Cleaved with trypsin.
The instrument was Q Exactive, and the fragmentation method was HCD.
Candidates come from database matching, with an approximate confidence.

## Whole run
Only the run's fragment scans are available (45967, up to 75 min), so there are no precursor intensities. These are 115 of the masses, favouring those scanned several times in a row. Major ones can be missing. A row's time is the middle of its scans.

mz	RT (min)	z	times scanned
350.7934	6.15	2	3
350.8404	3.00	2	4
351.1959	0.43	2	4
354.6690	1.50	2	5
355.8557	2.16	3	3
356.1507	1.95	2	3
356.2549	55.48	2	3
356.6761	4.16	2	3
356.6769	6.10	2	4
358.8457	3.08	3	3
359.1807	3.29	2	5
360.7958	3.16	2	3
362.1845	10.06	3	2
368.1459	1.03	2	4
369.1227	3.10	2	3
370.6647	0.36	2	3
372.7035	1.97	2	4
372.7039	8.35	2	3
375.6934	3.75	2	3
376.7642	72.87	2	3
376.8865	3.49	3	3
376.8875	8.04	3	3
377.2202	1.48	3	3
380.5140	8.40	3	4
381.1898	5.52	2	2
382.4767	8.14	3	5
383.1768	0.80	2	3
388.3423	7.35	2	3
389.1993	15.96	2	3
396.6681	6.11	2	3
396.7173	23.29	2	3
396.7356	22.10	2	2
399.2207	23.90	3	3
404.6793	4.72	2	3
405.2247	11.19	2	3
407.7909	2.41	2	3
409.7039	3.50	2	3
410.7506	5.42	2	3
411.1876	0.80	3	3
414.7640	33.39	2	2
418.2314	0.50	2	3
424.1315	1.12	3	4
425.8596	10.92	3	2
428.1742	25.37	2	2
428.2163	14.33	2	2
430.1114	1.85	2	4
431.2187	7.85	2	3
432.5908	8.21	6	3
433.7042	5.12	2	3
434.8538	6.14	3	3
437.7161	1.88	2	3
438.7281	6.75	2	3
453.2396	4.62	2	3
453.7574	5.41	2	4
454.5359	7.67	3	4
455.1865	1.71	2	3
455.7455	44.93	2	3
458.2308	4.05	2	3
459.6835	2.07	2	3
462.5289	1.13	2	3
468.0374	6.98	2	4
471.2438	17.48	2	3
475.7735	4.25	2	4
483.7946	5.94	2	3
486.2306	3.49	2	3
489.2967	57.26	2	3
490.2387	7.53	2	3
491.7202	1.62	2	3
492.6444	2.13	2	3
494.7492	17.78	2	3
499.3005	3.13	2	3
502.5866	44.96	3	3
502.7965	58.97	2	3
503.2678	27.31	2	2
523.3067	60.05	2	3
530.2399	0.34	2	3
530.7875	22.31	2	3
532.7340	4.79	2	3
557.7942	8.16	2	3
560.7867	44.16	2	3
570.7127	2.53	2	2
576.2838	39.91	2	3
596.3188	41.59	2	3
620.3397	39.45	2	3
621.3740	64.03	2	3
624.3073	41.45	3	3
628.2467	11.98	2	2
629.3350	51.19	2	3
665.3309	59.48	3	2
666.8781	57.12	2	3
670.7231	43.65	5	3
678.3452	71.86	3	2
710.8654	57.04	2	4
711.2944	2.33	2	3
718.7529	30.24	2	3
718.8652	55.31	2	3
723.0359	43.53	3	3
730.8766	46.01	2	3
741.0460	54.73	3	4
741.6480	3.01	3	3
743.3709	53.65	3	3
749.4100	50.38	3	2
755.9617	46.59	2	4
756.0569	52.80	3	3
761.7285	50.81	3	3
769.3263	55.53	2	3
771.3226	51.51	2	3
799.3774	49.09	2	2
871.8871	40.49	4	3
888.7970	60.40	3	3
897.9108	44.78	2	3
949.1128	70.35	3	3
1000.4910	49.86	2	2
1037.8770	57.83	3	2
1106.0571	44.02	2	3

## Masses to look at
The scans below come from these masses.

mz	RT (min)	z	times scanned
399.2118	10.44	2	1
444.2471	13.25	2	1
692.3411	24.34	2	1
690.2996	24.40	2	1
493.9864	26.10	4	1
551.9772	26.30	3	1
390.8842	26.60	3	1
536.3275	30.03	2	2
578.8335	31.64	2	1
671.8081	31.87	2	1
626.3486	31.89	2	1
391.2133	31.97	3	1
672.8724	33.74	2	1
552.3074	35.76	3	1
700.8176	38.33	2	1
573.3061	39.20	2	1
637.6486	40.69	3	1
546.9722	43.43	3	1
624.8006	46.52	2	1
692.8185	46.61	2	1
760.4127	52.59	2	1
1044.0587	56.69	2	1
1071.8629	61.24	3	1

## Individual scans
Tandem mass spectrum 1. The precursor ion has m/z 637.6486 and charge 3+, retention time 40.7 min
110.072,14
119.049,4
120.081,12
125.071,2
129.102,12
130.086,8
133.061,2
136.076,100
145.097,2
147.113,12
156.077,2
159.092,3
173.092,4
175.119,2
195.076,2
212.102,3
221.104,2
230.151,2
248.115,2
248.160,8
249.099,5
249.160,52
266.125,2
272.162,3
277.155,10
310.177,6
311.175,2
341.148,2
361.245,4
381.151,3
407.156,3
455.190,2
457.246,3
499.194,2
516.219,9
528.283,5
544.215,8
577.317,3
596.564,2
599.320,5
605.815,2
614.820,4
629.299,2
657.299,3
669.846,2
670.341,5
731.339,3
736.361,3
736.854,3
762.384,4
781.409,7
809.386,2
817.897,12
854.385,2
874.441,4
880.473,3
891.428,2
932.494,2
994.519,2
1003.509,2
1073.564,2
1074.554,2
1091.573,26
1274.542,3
Candidates, best first:
1) YLYDQHPNVGFTDLTK, probability 0.99
Annotated peaks: 110.072 imm H; 120.081 imm F; 129.102 y1-H2O+; 130.086 y1-NH3+; 136.076 imm Y; 147.113 y1+; 212.102 PN internal; 230.151 y2-H2O+; 248.160 y2+; 249.160 a2+; 266.125 QH internal; 277.155 b2+; 361.245 y3+; 381.151 DQH internal; 407.156 YDQ internal; 544.215 YDQH internal; 577.317 y5+; 605.815 y11-H2O++; 614.820 y11++; 669.846 y12-H2O++; 670.341 y12-NH3++; 736.361 y13++; 781.409 y7+; 809.386 y14-NH3++; 817.897 y14++; 874.441 y15++; 880.473 y8+; 994.519 y9+; 1073.564 y10-H2O+; 1074.554 y10-NH3+; 1091.573 y10+

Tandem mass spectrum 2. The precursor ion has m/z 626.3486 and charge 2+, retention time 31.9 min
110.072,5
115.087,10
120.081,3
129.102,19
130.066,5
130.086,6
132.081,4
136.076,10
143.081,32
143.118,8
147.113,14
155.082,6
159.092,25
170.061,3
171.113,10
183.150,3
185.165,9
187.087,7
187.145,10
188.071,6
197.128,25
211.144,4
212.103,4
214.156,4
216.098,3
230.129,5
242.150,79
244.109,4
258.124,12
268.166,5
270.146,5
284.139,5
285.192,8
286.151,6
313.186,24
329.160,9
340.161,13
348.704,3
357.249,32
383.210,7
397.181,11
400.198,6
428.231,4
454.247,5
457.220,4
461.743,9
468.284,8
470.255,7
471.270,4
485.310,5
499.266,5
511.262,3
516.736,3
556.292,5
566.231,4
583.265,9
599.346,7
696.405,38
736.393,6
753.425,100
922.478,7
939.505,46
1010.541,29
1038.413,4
Candidates, best first:
1) AAVAWGPNQPLK, probability 0.99
Annotated peaks: 115.087 a2+; 129.102 y1-H2O+; 130.086 y1-NH3+; 143.081 b2+; 143.118 AV-CO internal; 147.113 y1+; 155.082 GP internal; 159.092 imm W; 171.113 AV internal; 183.150 PL-CO internal; 211.144 PL internal; 212.103 PN internal; 214.156 a3+; 230.129 AW-CO internal; 242.150 b3+; 244.109 WG internal; 258.124 AW internal; 285.192 a4+; 313.186 b4+; 340.161 PNQ internal; 348.704 y6++; 357.249 y3+; 397.181 GPNQ internal; 428.231 AVAW internal; 461.743 y8-NH3++; 468.284 y4-NH3+; 470.255 y8++; 471.270 a5+; 485.310 y4+; 499.266 b5+; 556.292 b6+; 599.346 y5+; 696.405 y6+; 736.393 y7-NH3+; 753.425 y7+; 922.478 y8-NH3+; 939.505 y8+; 1010.541 y9+

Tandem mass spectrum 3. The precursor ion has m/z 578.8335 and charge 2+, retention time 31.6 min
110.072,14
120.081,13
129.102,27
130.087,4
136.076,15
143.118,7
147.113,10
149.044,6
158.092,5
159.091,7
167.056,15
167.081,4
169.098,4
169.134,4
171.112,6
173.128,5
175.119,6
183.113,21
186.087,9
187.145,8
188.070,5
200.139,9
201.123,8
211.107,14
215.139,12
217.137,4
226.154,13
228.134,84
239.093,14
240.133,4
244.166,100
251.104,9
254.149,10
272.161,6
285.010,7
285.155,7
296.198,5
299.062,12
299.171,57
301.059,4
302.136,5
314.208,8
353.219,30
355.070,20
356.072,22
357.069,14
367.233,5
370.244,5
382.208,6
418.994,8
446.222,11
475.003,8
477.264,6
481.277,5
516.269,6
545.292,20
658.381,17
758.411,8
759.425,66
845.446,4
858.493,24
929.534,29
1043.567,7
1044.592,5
Candidates, best first:
1) LNAVTIVSDPK, probability 0.99
Annotated peaks: 129.102 y1-H2O+; 130.087 y1-NH3+; 143.118 AV-CO internal; 147.113 y1+; 158.092 NA-CO internal; 171.112 AV internal; 173.128 VT-CO internal; 183.113 VT-H2O internal; 186.087 NA internal; 187.145 TI-CO internal; 200.139 a2+; 201.123 VT internal; 211.107 b2-NH3+; 215.139 TI internal; 226.154 y2-H2O+; 228.134 b2+; 244.166 y2+; 254.149 AVT-H2O internal; 272.161 AVT internal; 285.155 NAV internal; 296.198 VTI-H2O internal; 299.171 b3+; 302.136 VSD internal; 314.208 VTI internal; 446.222 y4+; 481.277 b5-H2O+; 545.292 y5+; 658.381 y6+; 759.425 y7+; 858.493 y8+; 929.534 y9+; 1043.567 y10+

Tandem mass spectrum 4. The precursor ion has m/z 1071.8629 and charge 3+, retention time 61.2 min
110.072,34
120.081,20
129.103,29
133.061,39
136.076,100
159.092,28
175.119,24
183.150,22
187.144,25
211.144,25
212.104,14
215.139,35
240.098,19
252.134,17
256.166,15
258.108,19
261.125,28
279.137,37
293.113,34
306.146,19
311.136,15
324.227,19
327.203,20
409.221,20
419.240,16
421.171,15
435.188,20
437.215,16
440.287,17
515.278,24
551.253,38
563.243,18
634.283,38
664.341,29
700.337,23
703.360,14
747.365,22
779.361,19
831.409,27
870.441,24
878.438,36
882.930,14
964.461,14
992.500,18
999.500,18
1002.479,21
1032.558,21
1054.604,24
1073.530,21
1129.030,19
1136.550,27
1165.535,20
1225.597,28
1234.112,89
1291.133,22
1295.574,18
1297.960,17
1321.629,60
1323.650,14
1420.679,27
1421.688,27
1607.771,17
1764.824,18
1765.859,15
Candidates, best first:
1) AAYEQALPLLSEYGTWVGQHEGLYQAYR, probability 0.99
Annotated peaks: 110.072 imm H; 136.076 imm Y; 159.092 imm W; 175.119 y1+; 183.150 LP-CO internal; 211.144 LP internal; 240.098 EQ-H2O internal; 258.108 EQ internal; 293.113 YE internal; 306.146 b3+; 324.227 LPL internal; 409.221 y3+; 421.171 YEQ internal; 435.188 b4+; 437.215 HEGL internal; 563.243 b5+; 634.283 b6+; 700.337 y5+; 747.365 b7+; 870.441 y7+; 882.930 y15++; 964.461 y16++; 999.500 y8+; 1129.030 y19++; 1136.550 y9+; 1225.597 y21-NH3++; 1234.112 y21++; 1321.629 y11+; 1420.679 y12+; 1421.688 y12+ isotope; 1607.771 b15+; 1764.824 y15+

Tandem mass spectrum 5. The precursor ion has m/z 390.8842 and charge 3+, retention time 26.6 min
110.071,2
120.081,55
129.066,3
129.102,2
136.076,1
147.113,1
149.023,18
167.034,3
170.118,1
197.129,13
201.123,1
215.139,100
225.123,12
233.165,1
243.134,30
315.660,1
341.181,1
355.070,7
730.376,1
Candidates, best first:
1) GAVLSIHNGFR, probability 0.60
2) something unlisted, probability 0.40
Annotated peaks: 110.071 imm H; 120.081 imm F; 129.066 b2+; 315.660 y5++

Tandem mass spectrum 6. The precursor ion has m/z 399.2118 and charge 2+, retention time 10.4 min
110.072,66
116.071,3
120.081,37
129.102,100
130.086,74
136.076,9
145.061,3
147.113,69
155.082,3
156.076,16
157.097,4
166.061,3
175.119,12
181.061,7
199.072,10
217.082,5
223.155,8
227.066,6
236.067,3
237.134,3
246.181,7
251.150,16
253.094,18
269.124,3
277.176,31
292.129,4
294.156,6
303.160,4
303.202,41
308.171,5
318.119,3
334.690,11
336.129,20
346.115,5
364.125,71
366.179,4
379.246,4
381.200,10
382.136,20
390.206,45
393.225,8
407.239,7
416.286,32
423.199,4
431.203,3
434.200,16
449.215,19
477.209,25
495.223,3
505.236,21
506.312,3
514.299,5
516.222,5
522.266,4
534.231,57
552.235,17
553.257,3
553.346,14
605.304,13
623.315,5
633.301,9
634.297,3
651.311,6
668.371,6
Candidates, best first:
1) EDHLGVK, probability 0.99
Annotated peaks: 110.072 imm H; 129.102 y1-H2O+; 130.086 y1-NH3+; 147.113 y1+; 157.097 GV internal; 217.082 a2+; 223.155 HL-CO internal; 227.066 b2-H2O+; 246.181 y2+; 251.150 HL internal; 253.094 DH internal; 277.176 y5++; 303.202 y3+; 308.171 HLG internal; 334.690 y6++; 364.125 b3-H2O+; 366.179 DHL internal; 382.136 b3+; 390.206 p-H2O++; 407.239 HLGV internal; 416.286 y4+; 423.199 DHLG internal; 477.209 b4-H2O+; 495.223 b4+; 534.231 b5-H2O+; 552.235 b5+; 553.346 y5+; 623.315 a6+; 633.301 b6-H2O+; 651.311 b6+; 668.371 y6+

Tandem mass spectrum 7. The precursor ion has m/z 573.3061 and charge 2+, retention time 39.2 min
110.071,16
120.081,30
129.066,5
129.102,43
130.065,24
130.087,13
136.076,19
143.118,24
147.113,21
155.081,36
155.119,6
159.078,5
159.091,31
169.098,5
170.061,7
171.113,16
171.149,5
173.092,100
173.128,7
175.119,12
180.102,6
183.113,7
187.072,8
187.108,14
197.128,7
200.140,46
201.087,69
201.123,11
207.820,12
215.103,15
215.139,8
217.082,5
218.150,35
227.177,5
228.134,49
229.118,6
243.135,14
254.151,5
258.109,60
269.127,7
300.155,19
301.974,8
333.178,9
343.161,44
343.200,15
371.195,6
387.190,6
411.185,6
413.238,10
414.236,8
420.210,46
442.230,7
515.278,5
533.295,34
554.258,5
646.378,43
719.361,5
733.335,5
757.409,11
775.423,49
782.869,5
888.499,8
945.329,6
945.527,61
Candidates, best first:
1) AEGLELLSDAK, probability 0.99
Annotated peaks: 129.102 y1-H2O+; 130.087 y1-NH3+; 143.118 GL-CO internal; 147.113 y1+; 159.078 EG-CO internal; 171.113 GL internal; 173.092 a2+; 187.072 EG internal; 200.140 y2-H2O+; 201.087 b2+; 201.123 y2-NH3+; 215.139 LE-CO internal; 218.150 y2+; 227.177 LL internal; 243.135 LE internal; 258.109 b3+; 300.155 EGL internal; 333.178 y3+; 343.200 a4+; 371.195 b4+; 387.190 LSDA internal; 413.238 GLEL internal; 420.210 y4+; 533.295 y5+; 646.378 y6+; 757.409 y7-H2O+; 775.423 y7+; 888.499 y8+; 945.527 y9+

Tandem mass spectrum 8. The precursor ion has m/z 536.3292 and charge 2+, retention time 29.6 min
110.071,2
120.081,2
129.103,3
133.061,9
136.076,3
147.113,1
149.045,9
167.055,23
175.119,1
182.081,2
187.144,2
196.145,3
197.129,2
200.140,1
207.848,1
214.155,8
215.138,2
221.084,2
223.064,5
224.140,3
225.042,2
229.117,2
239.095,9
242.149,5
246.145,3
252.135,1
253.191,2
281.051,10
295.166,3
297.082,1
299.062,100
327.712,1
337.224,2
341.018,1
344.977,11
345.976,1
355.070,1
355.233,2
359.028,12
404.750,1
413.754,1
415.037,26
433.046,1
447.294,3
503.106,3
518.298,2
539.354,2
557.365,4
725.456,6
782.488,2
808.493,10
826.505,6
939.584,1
Candidates, best first: unidentified

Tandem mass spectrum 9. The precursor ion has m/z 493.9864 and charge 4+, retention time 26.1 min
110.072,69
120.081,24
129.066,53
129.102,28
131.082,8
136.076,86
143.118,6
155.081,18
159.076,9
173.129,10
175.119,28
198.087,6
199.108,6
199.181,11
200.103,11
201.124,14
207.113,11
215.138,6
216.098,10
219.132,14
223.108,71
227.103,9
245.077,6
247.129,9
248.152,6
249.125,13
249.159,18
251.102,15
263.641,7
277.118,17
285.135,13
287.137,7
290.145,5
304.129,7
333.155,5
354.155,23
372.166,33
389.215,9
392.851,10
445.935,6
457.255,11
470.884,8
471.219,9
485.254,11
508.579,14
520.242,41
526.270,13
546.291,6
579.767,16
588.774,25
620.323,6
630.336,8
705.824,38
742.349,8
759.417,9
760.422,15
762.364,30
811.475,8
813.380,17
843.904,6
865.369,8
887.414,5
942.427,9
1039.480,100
Candidates, best first:
1) AGASYISFHPEASEHVDR, probability 0.99
Annotated peaks: 110.072 imm H; 120.081 imm F; 129.066 b2+; 131.082 AS-CO internal; 136.076 imm Y; 159.076 AS internal; 173.129 IS-CO internal; 175.119 y1+; 198.087 GAS-H2O internal; 199.108 PE-CO internal; 200.103 b3+; 201.124 IS internal; 216.098 GAS internal; 223.108 SY-CO internal; 227.103 PE internal; 251.102 SY internal; 263.641 y4++; 285.135 FH internal; 287.137 b4+; 290.145 y2+; 354.155 SFH-H2O internal; 372.166 SFH internal; 389.215 y3+; 392.851 y10+++; 470.884 y12+++; 471.219 y12+++ isotope; 485.254 ISFH internal; 508.579 y13+++; 520.242 y9++; 526.270 y4+; 579.767 y10-H2O++; 588.774 y10++; 705.824 y12++; 742.349 y6+; 762.364 y13++; 813.380 y7+; 843.904 y14++; 887.414 y15++; 942.427 y8+; 1039.480 y9+

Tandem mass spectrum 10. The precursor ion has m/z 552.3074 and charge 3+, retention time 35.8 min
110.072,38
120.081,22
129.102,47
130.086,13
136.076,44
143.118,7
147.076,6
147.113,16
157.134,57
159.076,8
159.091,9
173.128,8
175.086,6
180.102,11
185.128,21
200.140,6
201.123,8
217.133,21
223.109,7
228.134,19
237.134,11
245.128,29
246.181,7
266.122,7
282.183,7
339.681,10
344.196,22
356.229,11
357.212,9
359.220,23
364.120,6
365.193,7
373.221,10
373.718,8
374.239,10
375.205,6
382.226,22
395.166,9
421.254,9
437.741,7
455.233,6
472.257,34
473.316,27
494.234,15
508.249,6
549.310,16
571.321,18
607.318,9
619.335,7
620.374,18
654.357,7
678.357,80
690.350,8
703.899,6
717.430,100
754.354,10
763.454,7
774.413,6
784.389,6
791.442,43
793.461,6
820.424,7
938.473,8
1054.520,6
Candidates, best first:
1) AIVHQELM[+15.9949]PFVQVK, probability 0.99
Annotated peaks: 110.072 imm H; 120.081 imm F; 129.102 y1-H2O+; 130.086 y1-NH3+; 147.113 y1+; 157.134 a2+; 185.128 b2+; 200.140 VQ-CO internal; 217.133 PF-CO internal; 228.134 VQ internal; 237.134 VH internal; 245.128 PF internal; 246.181 y2+; 266.122 HQ internal; 339.681 b6++; 344.196 PFV internal; 356.229 y3-H2O+; 357.212 y3-NH3+; 359.220 y6++; 365.193 VHQ internal; 374.239 y3+; 375.205 FVQ internal; 395.166 HQE internal; 421.254 b4+; 472.257 PFVQ internal; 494.234 VHQE internal; 508.249 HQEL internal; 549.310 b5+; 571.321 PFVQV internal; 620.374 y5+; 678.357 b6+; 717.430 y6+; 774.413 b7-NH3+; 791.442 b7+; 938.473 b8+

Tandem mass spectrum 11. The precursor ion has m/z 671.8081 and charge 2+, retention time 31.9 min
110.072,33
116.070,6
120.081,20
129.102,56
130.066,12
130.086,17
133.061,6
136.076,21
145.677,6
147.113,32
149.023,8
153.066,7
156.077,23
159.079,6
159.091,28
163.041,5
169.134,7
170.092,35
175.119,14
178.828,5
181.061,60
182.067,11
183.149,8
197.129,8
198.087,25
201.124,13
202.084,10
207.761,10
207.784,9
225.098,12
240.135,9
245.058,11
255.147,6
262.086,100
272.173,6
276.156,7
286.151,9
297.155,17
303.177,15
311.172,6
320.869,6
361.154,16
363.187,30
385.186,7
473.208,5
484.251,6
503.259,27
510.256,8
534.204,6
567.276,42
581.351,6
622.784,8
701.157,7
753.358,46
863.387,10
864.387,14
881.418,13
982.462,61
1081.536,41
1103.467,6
Candidates, best first:
1) NM[+15.9949]VTQWGFSEK, probability 0.99
Annotated peaks: 120.081 imm F; 129.102 y1-H2O+; 130.086 y1-NH3+; 147.113 y1+; 159.091 imm W; 198.087 b2-CH4SO+; 201.124 VT internal; 245.058 b2-NH3+; 262.086 b2+; 276.156 y2+; 297.155 b3-CH4SO+; 361.154 b3+; 363.187 y3+; 510.256 y4+; 567.276 y5+; 753.358 y6+; 864.387 y7-NH3+; 881.418 y7+; 982.462 y8+; 1081.536 y9+

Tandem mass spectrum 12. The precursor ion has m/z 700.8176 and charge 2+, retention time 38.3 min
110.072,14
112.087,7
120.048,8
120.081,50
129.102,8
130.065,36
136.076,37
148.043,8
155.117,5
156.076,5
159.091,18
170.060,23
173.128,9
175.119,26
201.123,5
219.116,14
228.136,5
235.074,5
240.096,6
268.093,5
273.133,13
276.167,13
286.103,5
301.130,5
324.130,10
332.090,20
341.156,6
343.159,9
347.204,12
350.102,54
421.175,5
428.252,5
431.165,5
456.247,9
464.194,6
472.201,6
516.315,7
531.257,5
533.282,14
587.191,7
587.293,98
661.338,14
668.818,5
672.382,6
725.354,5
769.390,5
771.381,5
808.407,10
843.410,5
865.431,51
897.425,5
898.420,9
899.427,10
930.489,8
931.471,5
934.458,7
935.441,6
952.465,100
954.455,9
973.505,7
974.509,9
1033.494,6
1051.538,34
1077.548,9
Candidates, best first:
1) DSM[+15.9949]VSGFQWATR, probability 0.99
Annotated peaks: 112.087 imm R-NH3; 120.081 imm F; 159.091 imm W; 175.119 y1+; 235.074 SM[+15.9949] internal; 276.167 y2+; 286.103 b3-CH4SO+; 332.090 b3-H2O+; 347.204 y3+; 350.102 b3+; 421.175 SM[+15.9949]VS internal; 472.201 b5-CH4SO+; 533.282 y4+; 661.338 y5+; 668.818 p-CH4SO++; 808.407 y6+; 865.431 y7+; 934.458 y8-H2O+; 935.441 y8-NH3+; 952.465 y8+; 1051.538 y9+

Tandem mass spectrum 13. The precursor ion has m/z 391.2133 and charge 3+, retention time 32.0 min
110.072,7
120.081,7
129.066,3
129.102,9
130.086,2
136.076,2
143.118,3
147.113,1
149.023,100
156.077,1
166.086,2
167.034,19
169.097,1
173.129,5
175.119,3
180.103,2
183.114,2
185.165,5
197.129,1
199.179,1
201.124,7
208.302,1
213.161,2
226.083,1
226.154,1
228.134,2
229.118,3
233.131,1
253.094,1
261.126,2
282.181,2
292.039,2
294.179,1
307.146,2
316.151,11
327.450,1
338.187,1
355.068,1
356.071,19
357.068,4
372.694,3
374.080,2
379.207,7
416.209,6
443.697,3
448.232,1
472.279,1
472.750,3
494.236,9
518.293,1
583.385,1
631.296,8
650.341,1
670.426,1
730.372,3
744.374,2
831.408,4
Candidates, best first:
1) GAVLSIHN[+0.9840]GFR, probability 0.99
Annotated peaks: 110.072 imm H; 120.081 imm F; 129.066 b2+; 175.119 y1+; 228.134 b3+; 316.151 y5++; 372.694 y6++; 379.207 y3+; 416.209 y7++; 472.750 y8++; 494.236 y4+; 631.296 y5+; 744.374 y6+; 831.408 y7+

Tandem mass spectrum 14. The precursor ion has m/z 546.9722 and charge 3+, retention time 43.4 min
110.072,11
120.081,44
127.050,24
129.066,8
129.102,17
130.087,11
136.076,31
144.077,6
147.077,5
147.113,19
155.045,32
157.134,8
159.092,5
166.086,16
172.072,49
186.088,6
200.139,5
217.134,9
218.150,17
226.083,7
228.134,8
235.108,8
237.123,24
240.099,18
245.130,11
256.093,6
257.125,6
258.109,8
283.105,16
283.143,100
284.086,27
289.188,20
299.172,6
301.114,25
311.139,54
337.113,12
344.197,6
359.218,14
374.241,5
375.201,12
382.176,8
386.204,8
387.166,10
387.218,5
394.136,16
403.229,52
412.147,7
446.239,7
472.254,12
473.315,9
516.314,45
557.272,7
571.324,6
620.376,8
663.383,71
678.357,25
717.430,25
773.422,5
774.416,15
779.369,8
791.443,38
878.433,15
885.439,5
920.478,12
Relative to scan 10, this peptide measures about 16.01 Da lighter. Shared peaks include that scan's b6+, b7+, y1+, y3+, y5+, y6+ and y6++.
Candidates, best first:
1) AIVHQELMPFVQVK, probability 0.99
Annotated peaks: 110.072 imm H; 120.081 imm F; 129.102 y1-H2O+; 130.087 y1-NH3+; 147.113 y1+; 157.134 a2+; 344.197 PFV internal; 359.218 y6++; 374.241 y3+; 375.201 FVQ internal; 387.218 b7-H2O++; 472.254 PFVQ internal; 473.315 y4+; 571.324 PFVQV internal; 620.376 y5+; 678.357 b6+; 717.430 y6+; 773.422 b7-H2O+; 774.416 b7-NH3+; 791.443 b7+

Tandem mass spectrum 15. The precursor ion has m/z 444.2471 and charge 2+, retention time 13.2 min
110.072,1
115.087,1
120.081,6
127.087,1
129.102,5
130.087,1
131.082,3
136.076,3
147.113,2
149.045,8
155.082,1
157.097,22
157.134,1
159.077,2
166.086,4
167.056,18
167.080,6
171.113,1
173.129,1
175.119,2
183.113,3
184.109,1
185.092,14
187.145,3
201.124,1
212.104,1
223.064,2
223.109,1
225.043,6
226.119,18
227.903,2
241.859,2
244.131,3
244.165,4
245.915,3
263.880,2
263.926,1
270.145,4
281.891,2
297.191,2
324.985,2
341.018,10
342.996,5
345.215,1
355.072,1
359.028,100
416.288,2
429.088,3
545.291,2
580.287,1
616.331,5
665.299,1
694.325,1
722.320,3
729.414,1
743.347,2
Candidates, best first:
1) SAIAAETPK, probability 0.90
Annotated peaks: 129.102 y1-H2O+; 130.087 y1-NH3+; 131.082 a2+; 147.113 y1+; 159.077 b2+; 244.165 y2+; 345.215 y3+; 545.291 y5+; 616.331 y6+; 729.414 y7+

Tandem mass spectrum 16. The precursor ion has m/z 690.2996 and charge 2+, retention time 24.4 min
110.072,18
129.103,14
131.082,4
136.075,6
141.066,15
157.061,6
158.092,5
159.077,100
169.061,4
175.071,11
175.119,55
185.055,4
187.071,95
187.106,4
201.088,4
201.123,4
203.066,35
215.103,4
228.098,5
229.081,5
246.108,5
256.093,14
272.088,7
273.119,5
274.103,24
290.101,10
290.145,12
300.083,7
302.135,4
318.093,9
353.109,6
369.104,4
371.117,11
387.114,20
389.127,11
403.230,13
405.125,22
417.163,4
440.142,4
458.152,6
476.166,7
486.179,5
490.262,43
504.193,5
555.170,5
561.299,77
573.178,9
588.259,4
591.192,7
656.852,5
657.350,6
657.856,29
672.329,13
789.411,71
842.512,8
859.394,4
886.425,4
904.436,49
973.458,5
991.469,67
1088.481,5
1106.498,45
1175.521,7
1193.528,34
Candidates, best first:
1) DASDSDVEASLDR, probability 0.99
Annotated peaks: 158.092 y1-NH3+; 159.077 a2+; 169.061 b2-H2O+; 175.071 SD-CO internal; 175.119 y1+; 185.055 SD-H2O internal; 187.071 b2+; 187.106 DV-CO internal; 201.088 EA internal; 201.123 SL internal; 203.066 SD internal; 215.103 DV internal; 246.108 a3+; 256.093 b3-H2O+; 272.088 SDS-H2O internal; 273.119 y2-NH3+; 274.103 b3+; 290.101 SDS internal; 290.145 y2+; 300.083 DSD-H2O internal; 302.135 SDV internal; 318.093 DSD internal; 371.117 b4-H2O+; 389.127 b4+; 403.230 y3+; 405.125 SDSD internal; 417.163 DSDV internal; 458.152 b5-H2O+; 476.166 b5+; 490.262 y4+; 561.299 y5+; 573.178 b6-H2O+; 588.259 y11-H2O++; 591.192 b6+; 672.329 y6-H2O+; 789.411 y7+; 886.425 y8-H2O+; 904.436 y8+; 973.458 y9-H2O+; 991.469 y9+; 1088.481 y10-H2O+; 1106.498 y10+; 1175.521 y11-H2O+; 1193.528 y11+

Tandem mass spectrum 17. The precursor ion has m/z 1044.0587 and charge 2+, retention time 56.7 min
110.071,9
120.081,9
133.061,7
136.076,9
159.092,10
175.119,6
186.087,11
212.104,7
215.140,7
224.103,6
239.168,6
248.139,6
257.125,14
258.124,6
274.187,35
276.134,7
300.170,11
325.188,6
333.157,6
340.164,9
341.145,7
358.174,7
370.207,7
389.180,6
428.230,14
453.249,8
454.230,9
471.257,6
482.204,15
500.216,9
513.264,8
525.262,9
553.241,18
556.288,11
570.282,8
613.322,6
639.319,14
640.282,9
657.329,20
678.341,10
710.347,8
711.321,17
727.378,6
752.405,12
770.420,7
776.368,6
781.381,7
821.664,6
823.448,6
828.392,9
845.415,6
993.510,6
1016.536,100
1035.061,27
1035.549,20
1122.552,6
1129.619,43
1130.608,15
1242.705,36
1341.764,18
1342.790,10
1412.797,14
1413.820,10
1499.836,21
Candidates, best first:
1) QFGPSASAVILPQLTSTDVR, probability 0.99
Annotated peaks: 120.081 imm F; 175.119 y1+; 215.140 LT internal; 248.139 a2+; 258.124 b2-H2O+; 274.187 y2+; 276.134 b2+; 333.157 b3+; 389.180 FGPS internal; 500.216 b5-NH3+; 513.264 PSASAV internal; 678.341 y6+; 828.392 b9-NH3+; 845.415 b9+; 1016.536 y9+; 1035.061 p-H2O++; 1035.549 p-NH3++; 1129.619 y10+; 1242.705 y11+; 1341.764 y12+; 1412.797 y13+; 1499.836 y14+

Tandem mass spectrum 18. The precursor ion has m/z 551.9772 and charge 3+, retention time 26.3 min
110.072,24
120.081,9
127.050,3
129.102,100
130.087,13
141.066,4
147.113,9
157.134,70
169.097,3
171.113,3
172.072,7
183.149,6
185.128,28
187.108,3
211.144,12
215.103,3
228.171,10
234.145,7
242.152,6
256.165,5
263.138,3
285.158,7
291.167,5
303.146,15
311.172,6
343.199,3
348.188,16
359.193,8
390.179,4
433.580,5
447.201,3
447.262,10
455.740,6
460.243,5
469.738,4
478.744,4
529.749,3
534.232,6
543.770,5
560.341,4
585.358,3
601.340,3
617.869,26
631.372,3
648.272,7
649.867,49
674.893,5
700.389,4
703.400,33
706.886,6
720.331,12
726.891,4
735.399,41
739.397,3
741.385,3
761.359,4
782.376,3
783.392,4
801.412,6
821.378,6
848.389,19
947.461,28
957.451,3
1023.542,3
Candidates, best first:
1) ALGNPARPM[+15.9949]VAIVGGSK, probability 0.99
Annotated peaks: 129.102 y1-H2O+; 130.087 y1-NH3+; 147.113 y1+; 157.134 a2+; 185.128 b2+; 234.145 y2+; 242.152 b3+; 285.158 LGN internal; 291.167 y3+; 348.188 y4+; 560.341 y6+; 601.340 y12++; 617.869 y13-CH4SO++; 631.372 y7+; 649.867 y13++; 674.893 y14-CH4SO++; 703.400 y15-CH4SO++; 706.886 y14++; 726.891 y15-NH3++; 735.399 y15++; 1023.542 b10+

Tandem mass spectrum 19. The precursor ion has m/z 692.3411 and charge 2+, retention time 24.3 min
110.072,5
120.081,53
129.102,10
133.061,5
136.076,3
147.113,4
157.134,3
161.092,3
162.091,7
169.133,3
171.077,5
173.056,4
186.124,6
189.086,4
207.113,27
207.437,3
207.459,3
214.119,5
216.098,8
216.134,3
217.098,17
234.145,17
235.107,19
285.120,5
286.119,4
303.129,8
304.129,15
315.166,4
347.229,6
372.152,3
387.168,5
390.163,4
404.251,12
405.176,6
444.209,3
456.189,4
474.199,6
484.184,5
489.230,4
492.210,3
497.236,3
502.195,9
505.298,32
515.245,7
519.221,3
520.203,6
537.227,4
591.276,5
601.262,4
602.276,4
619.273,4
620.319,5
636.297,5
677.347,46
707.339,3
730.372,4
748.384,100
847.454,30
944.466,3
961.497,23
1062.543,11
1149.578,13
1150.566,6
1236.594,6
Candidates, best first:
1) FSSTNVAGDTGLSK, probability 0.99
Annotated peaks: 120.081 imm F; 129.102 y1-H2O+; 147.113 y1+; 161.092 ST-CO internal; 171.077 ST-H2O internal; 173.056 GD internal; 186.124 NV-CO internal; 189.086 ST internal; 207.113 a2+; 214.119 NV internal; 216.098 TN internal; 216.134 y2-H2O+; 217.098 b2-H2O+; 234.145 y2+; 235.107 b2+; 285.120 STN-H2O internal; 303.129 STN internal; 304.129 b3-H2O+; 315.166 TNV internal; 347.229 y3+; 390.163 SSTN internal; 404.251 y4+; 405.176 b4-H2O+; 505.298 y5+; 519.221 b5-H2O+; 520.203 b5-NH3+; 537.227 b5+; 619.273 b6-NH3+; 620.319 y6+; 636.297 b6+; 677.347 y7+; 707.339 b7+; 730.372 y8-H2O+; 748.384 y8+; 847.454 y9+; 944.466 y10-NH3+; 961.497 y10+; 1062.543 y11+; 1149.578 y12+; 1236.594 y13+

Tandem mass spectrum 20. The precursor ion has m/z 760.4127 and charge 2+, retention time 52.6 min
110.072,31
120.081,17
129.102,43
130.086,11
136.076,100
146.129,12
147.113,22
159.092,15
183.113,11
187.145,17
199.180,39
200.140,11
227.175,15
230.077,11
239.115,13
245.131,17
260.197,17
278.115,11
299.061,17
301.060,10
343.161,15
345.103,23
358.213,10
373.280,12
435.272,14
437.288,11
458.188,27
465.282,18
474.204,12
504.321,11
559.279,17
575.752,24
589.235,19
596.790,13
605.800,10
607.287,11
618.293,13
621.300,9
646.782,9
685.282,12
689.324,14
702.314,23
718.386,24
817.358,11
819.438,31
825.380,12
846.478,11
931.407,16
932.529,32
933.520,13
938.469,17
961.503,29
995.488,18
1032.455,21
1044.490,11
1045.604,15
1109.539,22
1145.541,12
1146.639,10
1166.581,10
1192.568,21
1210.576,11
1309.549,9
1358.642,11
Candidates, best first:
1) TSGQTLITPADFIR, probability 0.90
Annotated peaks: 120.081 imm F; 435.272 y3+; 458.188 b5-NH3+; 718.386 y6+; 819.438 y7+; 932.529 y8+; 1045.604 y9+; 1146.639 y10+

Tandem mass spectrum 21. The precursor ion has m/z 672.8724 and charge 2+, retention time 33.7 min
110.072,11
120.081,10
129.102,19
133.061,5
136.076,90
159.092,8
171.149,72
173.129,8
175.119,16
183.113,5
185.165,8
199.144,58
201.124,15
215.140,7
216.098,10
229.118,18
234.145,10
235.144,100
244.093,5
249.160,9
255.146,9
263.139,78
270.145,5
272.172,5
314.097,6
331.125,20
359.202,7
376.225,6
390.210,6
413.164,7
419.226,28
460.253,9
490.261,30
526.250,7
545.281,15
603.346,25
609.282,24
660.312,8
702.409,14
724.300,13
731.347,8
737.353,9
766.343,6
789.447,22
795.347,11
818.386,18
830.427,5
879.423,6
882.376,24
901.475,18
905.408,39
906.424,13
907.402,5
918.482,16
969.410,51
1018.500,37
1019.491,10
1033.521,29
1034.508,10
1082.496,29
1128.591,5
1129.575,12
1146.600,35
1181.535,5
Candidates, best first:
1) VVIDESVIAGQSK, probability 0.99
Annotated peaks: 129.102 y1-H2O+; 171.149 a2+; 199.144 b2+; 234.145 y2+; 419.226 y4+; 490.261 y5+; 603.346 y6+; 702.409 y7+; 789.447 y8+; 918.482 y9+; 1033.521 y10+; 1128.591 y11-H2O+; 1129.575 y11-NH3+; 1146.600 y11+

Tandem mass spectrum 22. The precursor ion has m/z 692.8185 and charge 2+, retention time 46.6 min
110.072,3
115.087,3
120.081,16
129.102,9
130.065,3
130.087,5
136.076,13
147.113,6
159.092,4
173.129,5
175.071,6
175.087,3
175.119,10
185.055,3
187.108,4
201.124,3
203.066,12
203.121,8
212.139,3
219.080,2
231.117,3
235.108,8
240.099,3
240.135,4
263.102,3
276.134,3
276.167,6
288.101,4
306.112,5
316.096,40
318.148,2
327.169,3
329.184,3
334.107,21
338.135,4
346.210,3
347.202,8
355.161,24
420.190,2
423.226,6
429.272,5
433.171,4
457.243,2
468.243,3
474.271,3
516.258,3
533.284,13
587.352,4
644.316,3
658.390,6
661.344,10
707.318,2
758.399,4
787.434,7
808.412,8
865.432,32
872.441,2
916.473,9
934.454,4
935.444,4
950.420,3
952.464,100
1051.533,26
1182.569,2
Against scan 12, this peptide measures about 16.00 Da lighter. The peaks in common include scan 12's y2+, y3+, y4+, y5+, y6+, y7+, y8+ and y9+. Moved by the same mass: scan 12's b3+ to 334.107.
Candidates, best first:
1) DSMVSGFQWATR, probability 0.99
Annotated peaks: 120.081 imm F; 159.092 imm W; 175.071 a2+; 175.119 y1+; 185.055 b2-H2O+; 187.108 VS internal; 203.066 b2+; 203.121 MV-CO internal; 219.080 SM internal; 231.117 MV internal; 276.134 FQ internal; 276.167 y2+; 306.112 a3+; 316.096 b3-H2O+; 318.148 SMV internal; 334.107 b3+; 347.202 y3+; 420.190 SGFQ internal; 433.171 b4+; 516.258 y4-NH3+; 533.284 y4+; 644.316 y5-NH3+; 661.344 y5+; 808.412 y6+; 865.432 y7+; 934.454 y8-H2O+; 935.444 y8-NH3+; 952.464 y8+; 1051.533 y9+; 1182.569 y10+

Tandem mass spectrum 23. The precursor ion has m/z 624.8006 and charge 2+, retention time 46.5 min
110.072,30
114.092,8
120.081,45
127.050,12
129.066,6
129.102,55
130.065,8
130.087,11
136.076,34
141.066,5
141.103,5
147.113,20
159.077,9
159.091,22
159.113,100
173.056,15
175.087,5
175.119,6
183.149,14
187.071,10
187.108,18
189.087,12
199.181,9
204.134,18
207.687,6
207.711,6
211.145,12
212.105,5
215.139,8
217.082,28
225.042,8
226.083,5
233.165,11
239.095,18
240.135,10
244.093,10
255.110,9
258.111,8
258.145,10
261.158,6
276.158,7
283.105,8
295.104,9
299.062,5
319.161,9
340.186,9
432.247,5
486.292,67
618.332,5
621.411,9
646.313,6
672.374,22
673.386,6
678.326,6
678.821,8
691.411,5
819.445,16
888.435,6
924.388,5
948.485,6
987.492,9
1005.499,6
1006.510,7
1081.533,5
Candidates, best first:
1) GDAGEFWPLEK, probability 0.99
Annotated peaks: 120.081 imm F; 129.102 y1-H2O+; 130.087 y1-NH3+; 147.113 y1+; 159.091 imm W; 173.056 b2+; 226.083 b3-H2O+; 244.093 b3+; 258.111 AGE internal; 258.145 y2-H2O+; 276.158 y2+; 283.105 b4-H2O+; 340.186 PLE internal; 486.292 y4+; 672.374 y5+; 819.445 y6+; 948.485 y7+; 987.492 y8-H2O+; 1005.499 y8+; 1006.510 y8+ isotope

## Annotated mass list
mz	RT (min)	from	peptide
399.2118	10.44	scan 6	EDHLGVK
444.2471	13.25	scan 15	SAIAAETPK
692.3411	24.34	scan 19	FSSTNVAGDTGLSK
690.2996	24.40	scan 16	DASDSDVEASLDR
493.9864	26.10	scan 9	AGASYISFHPEASEHVDR
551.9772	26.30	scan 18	ALGNPARPM[+15.9949]VAIVGGSK
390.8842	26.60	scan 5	GAVLSIHNGFR (uncertain)
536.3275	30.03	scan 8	unknown
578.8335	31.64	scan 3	LNAVTIVSDPK
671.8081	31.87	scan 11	NM[+15.9949]VTQWGFSEK
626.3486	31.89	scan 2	AAVAWGPNQPLK
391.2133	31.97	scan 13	GAVLSIHN[+0.9840]GFR
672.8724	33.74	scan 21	VVIDESVIAGQSK
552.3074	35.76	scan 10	AIVHQELM[+15.9949]PFVQVK
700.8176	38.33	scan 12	DSM[+15.9949]VSGFQWATR
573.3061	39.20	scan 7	AEGLELLSDAK
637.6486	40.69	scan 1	YLYDQHPNVGFTDLTK
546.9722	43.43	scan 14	AIVHQELMPFVQVK
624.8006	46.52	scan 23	GDAGEFWPLEK
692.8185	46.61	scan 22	DSMVSGFQWATR
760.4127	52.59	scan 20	TSGQTLITPADFIR
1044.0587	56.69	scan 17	QFGPSASAVILPQLTSTDVR
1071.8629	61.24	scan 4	AAYEQALPLLSEYGTWVGQHEGLYQAYR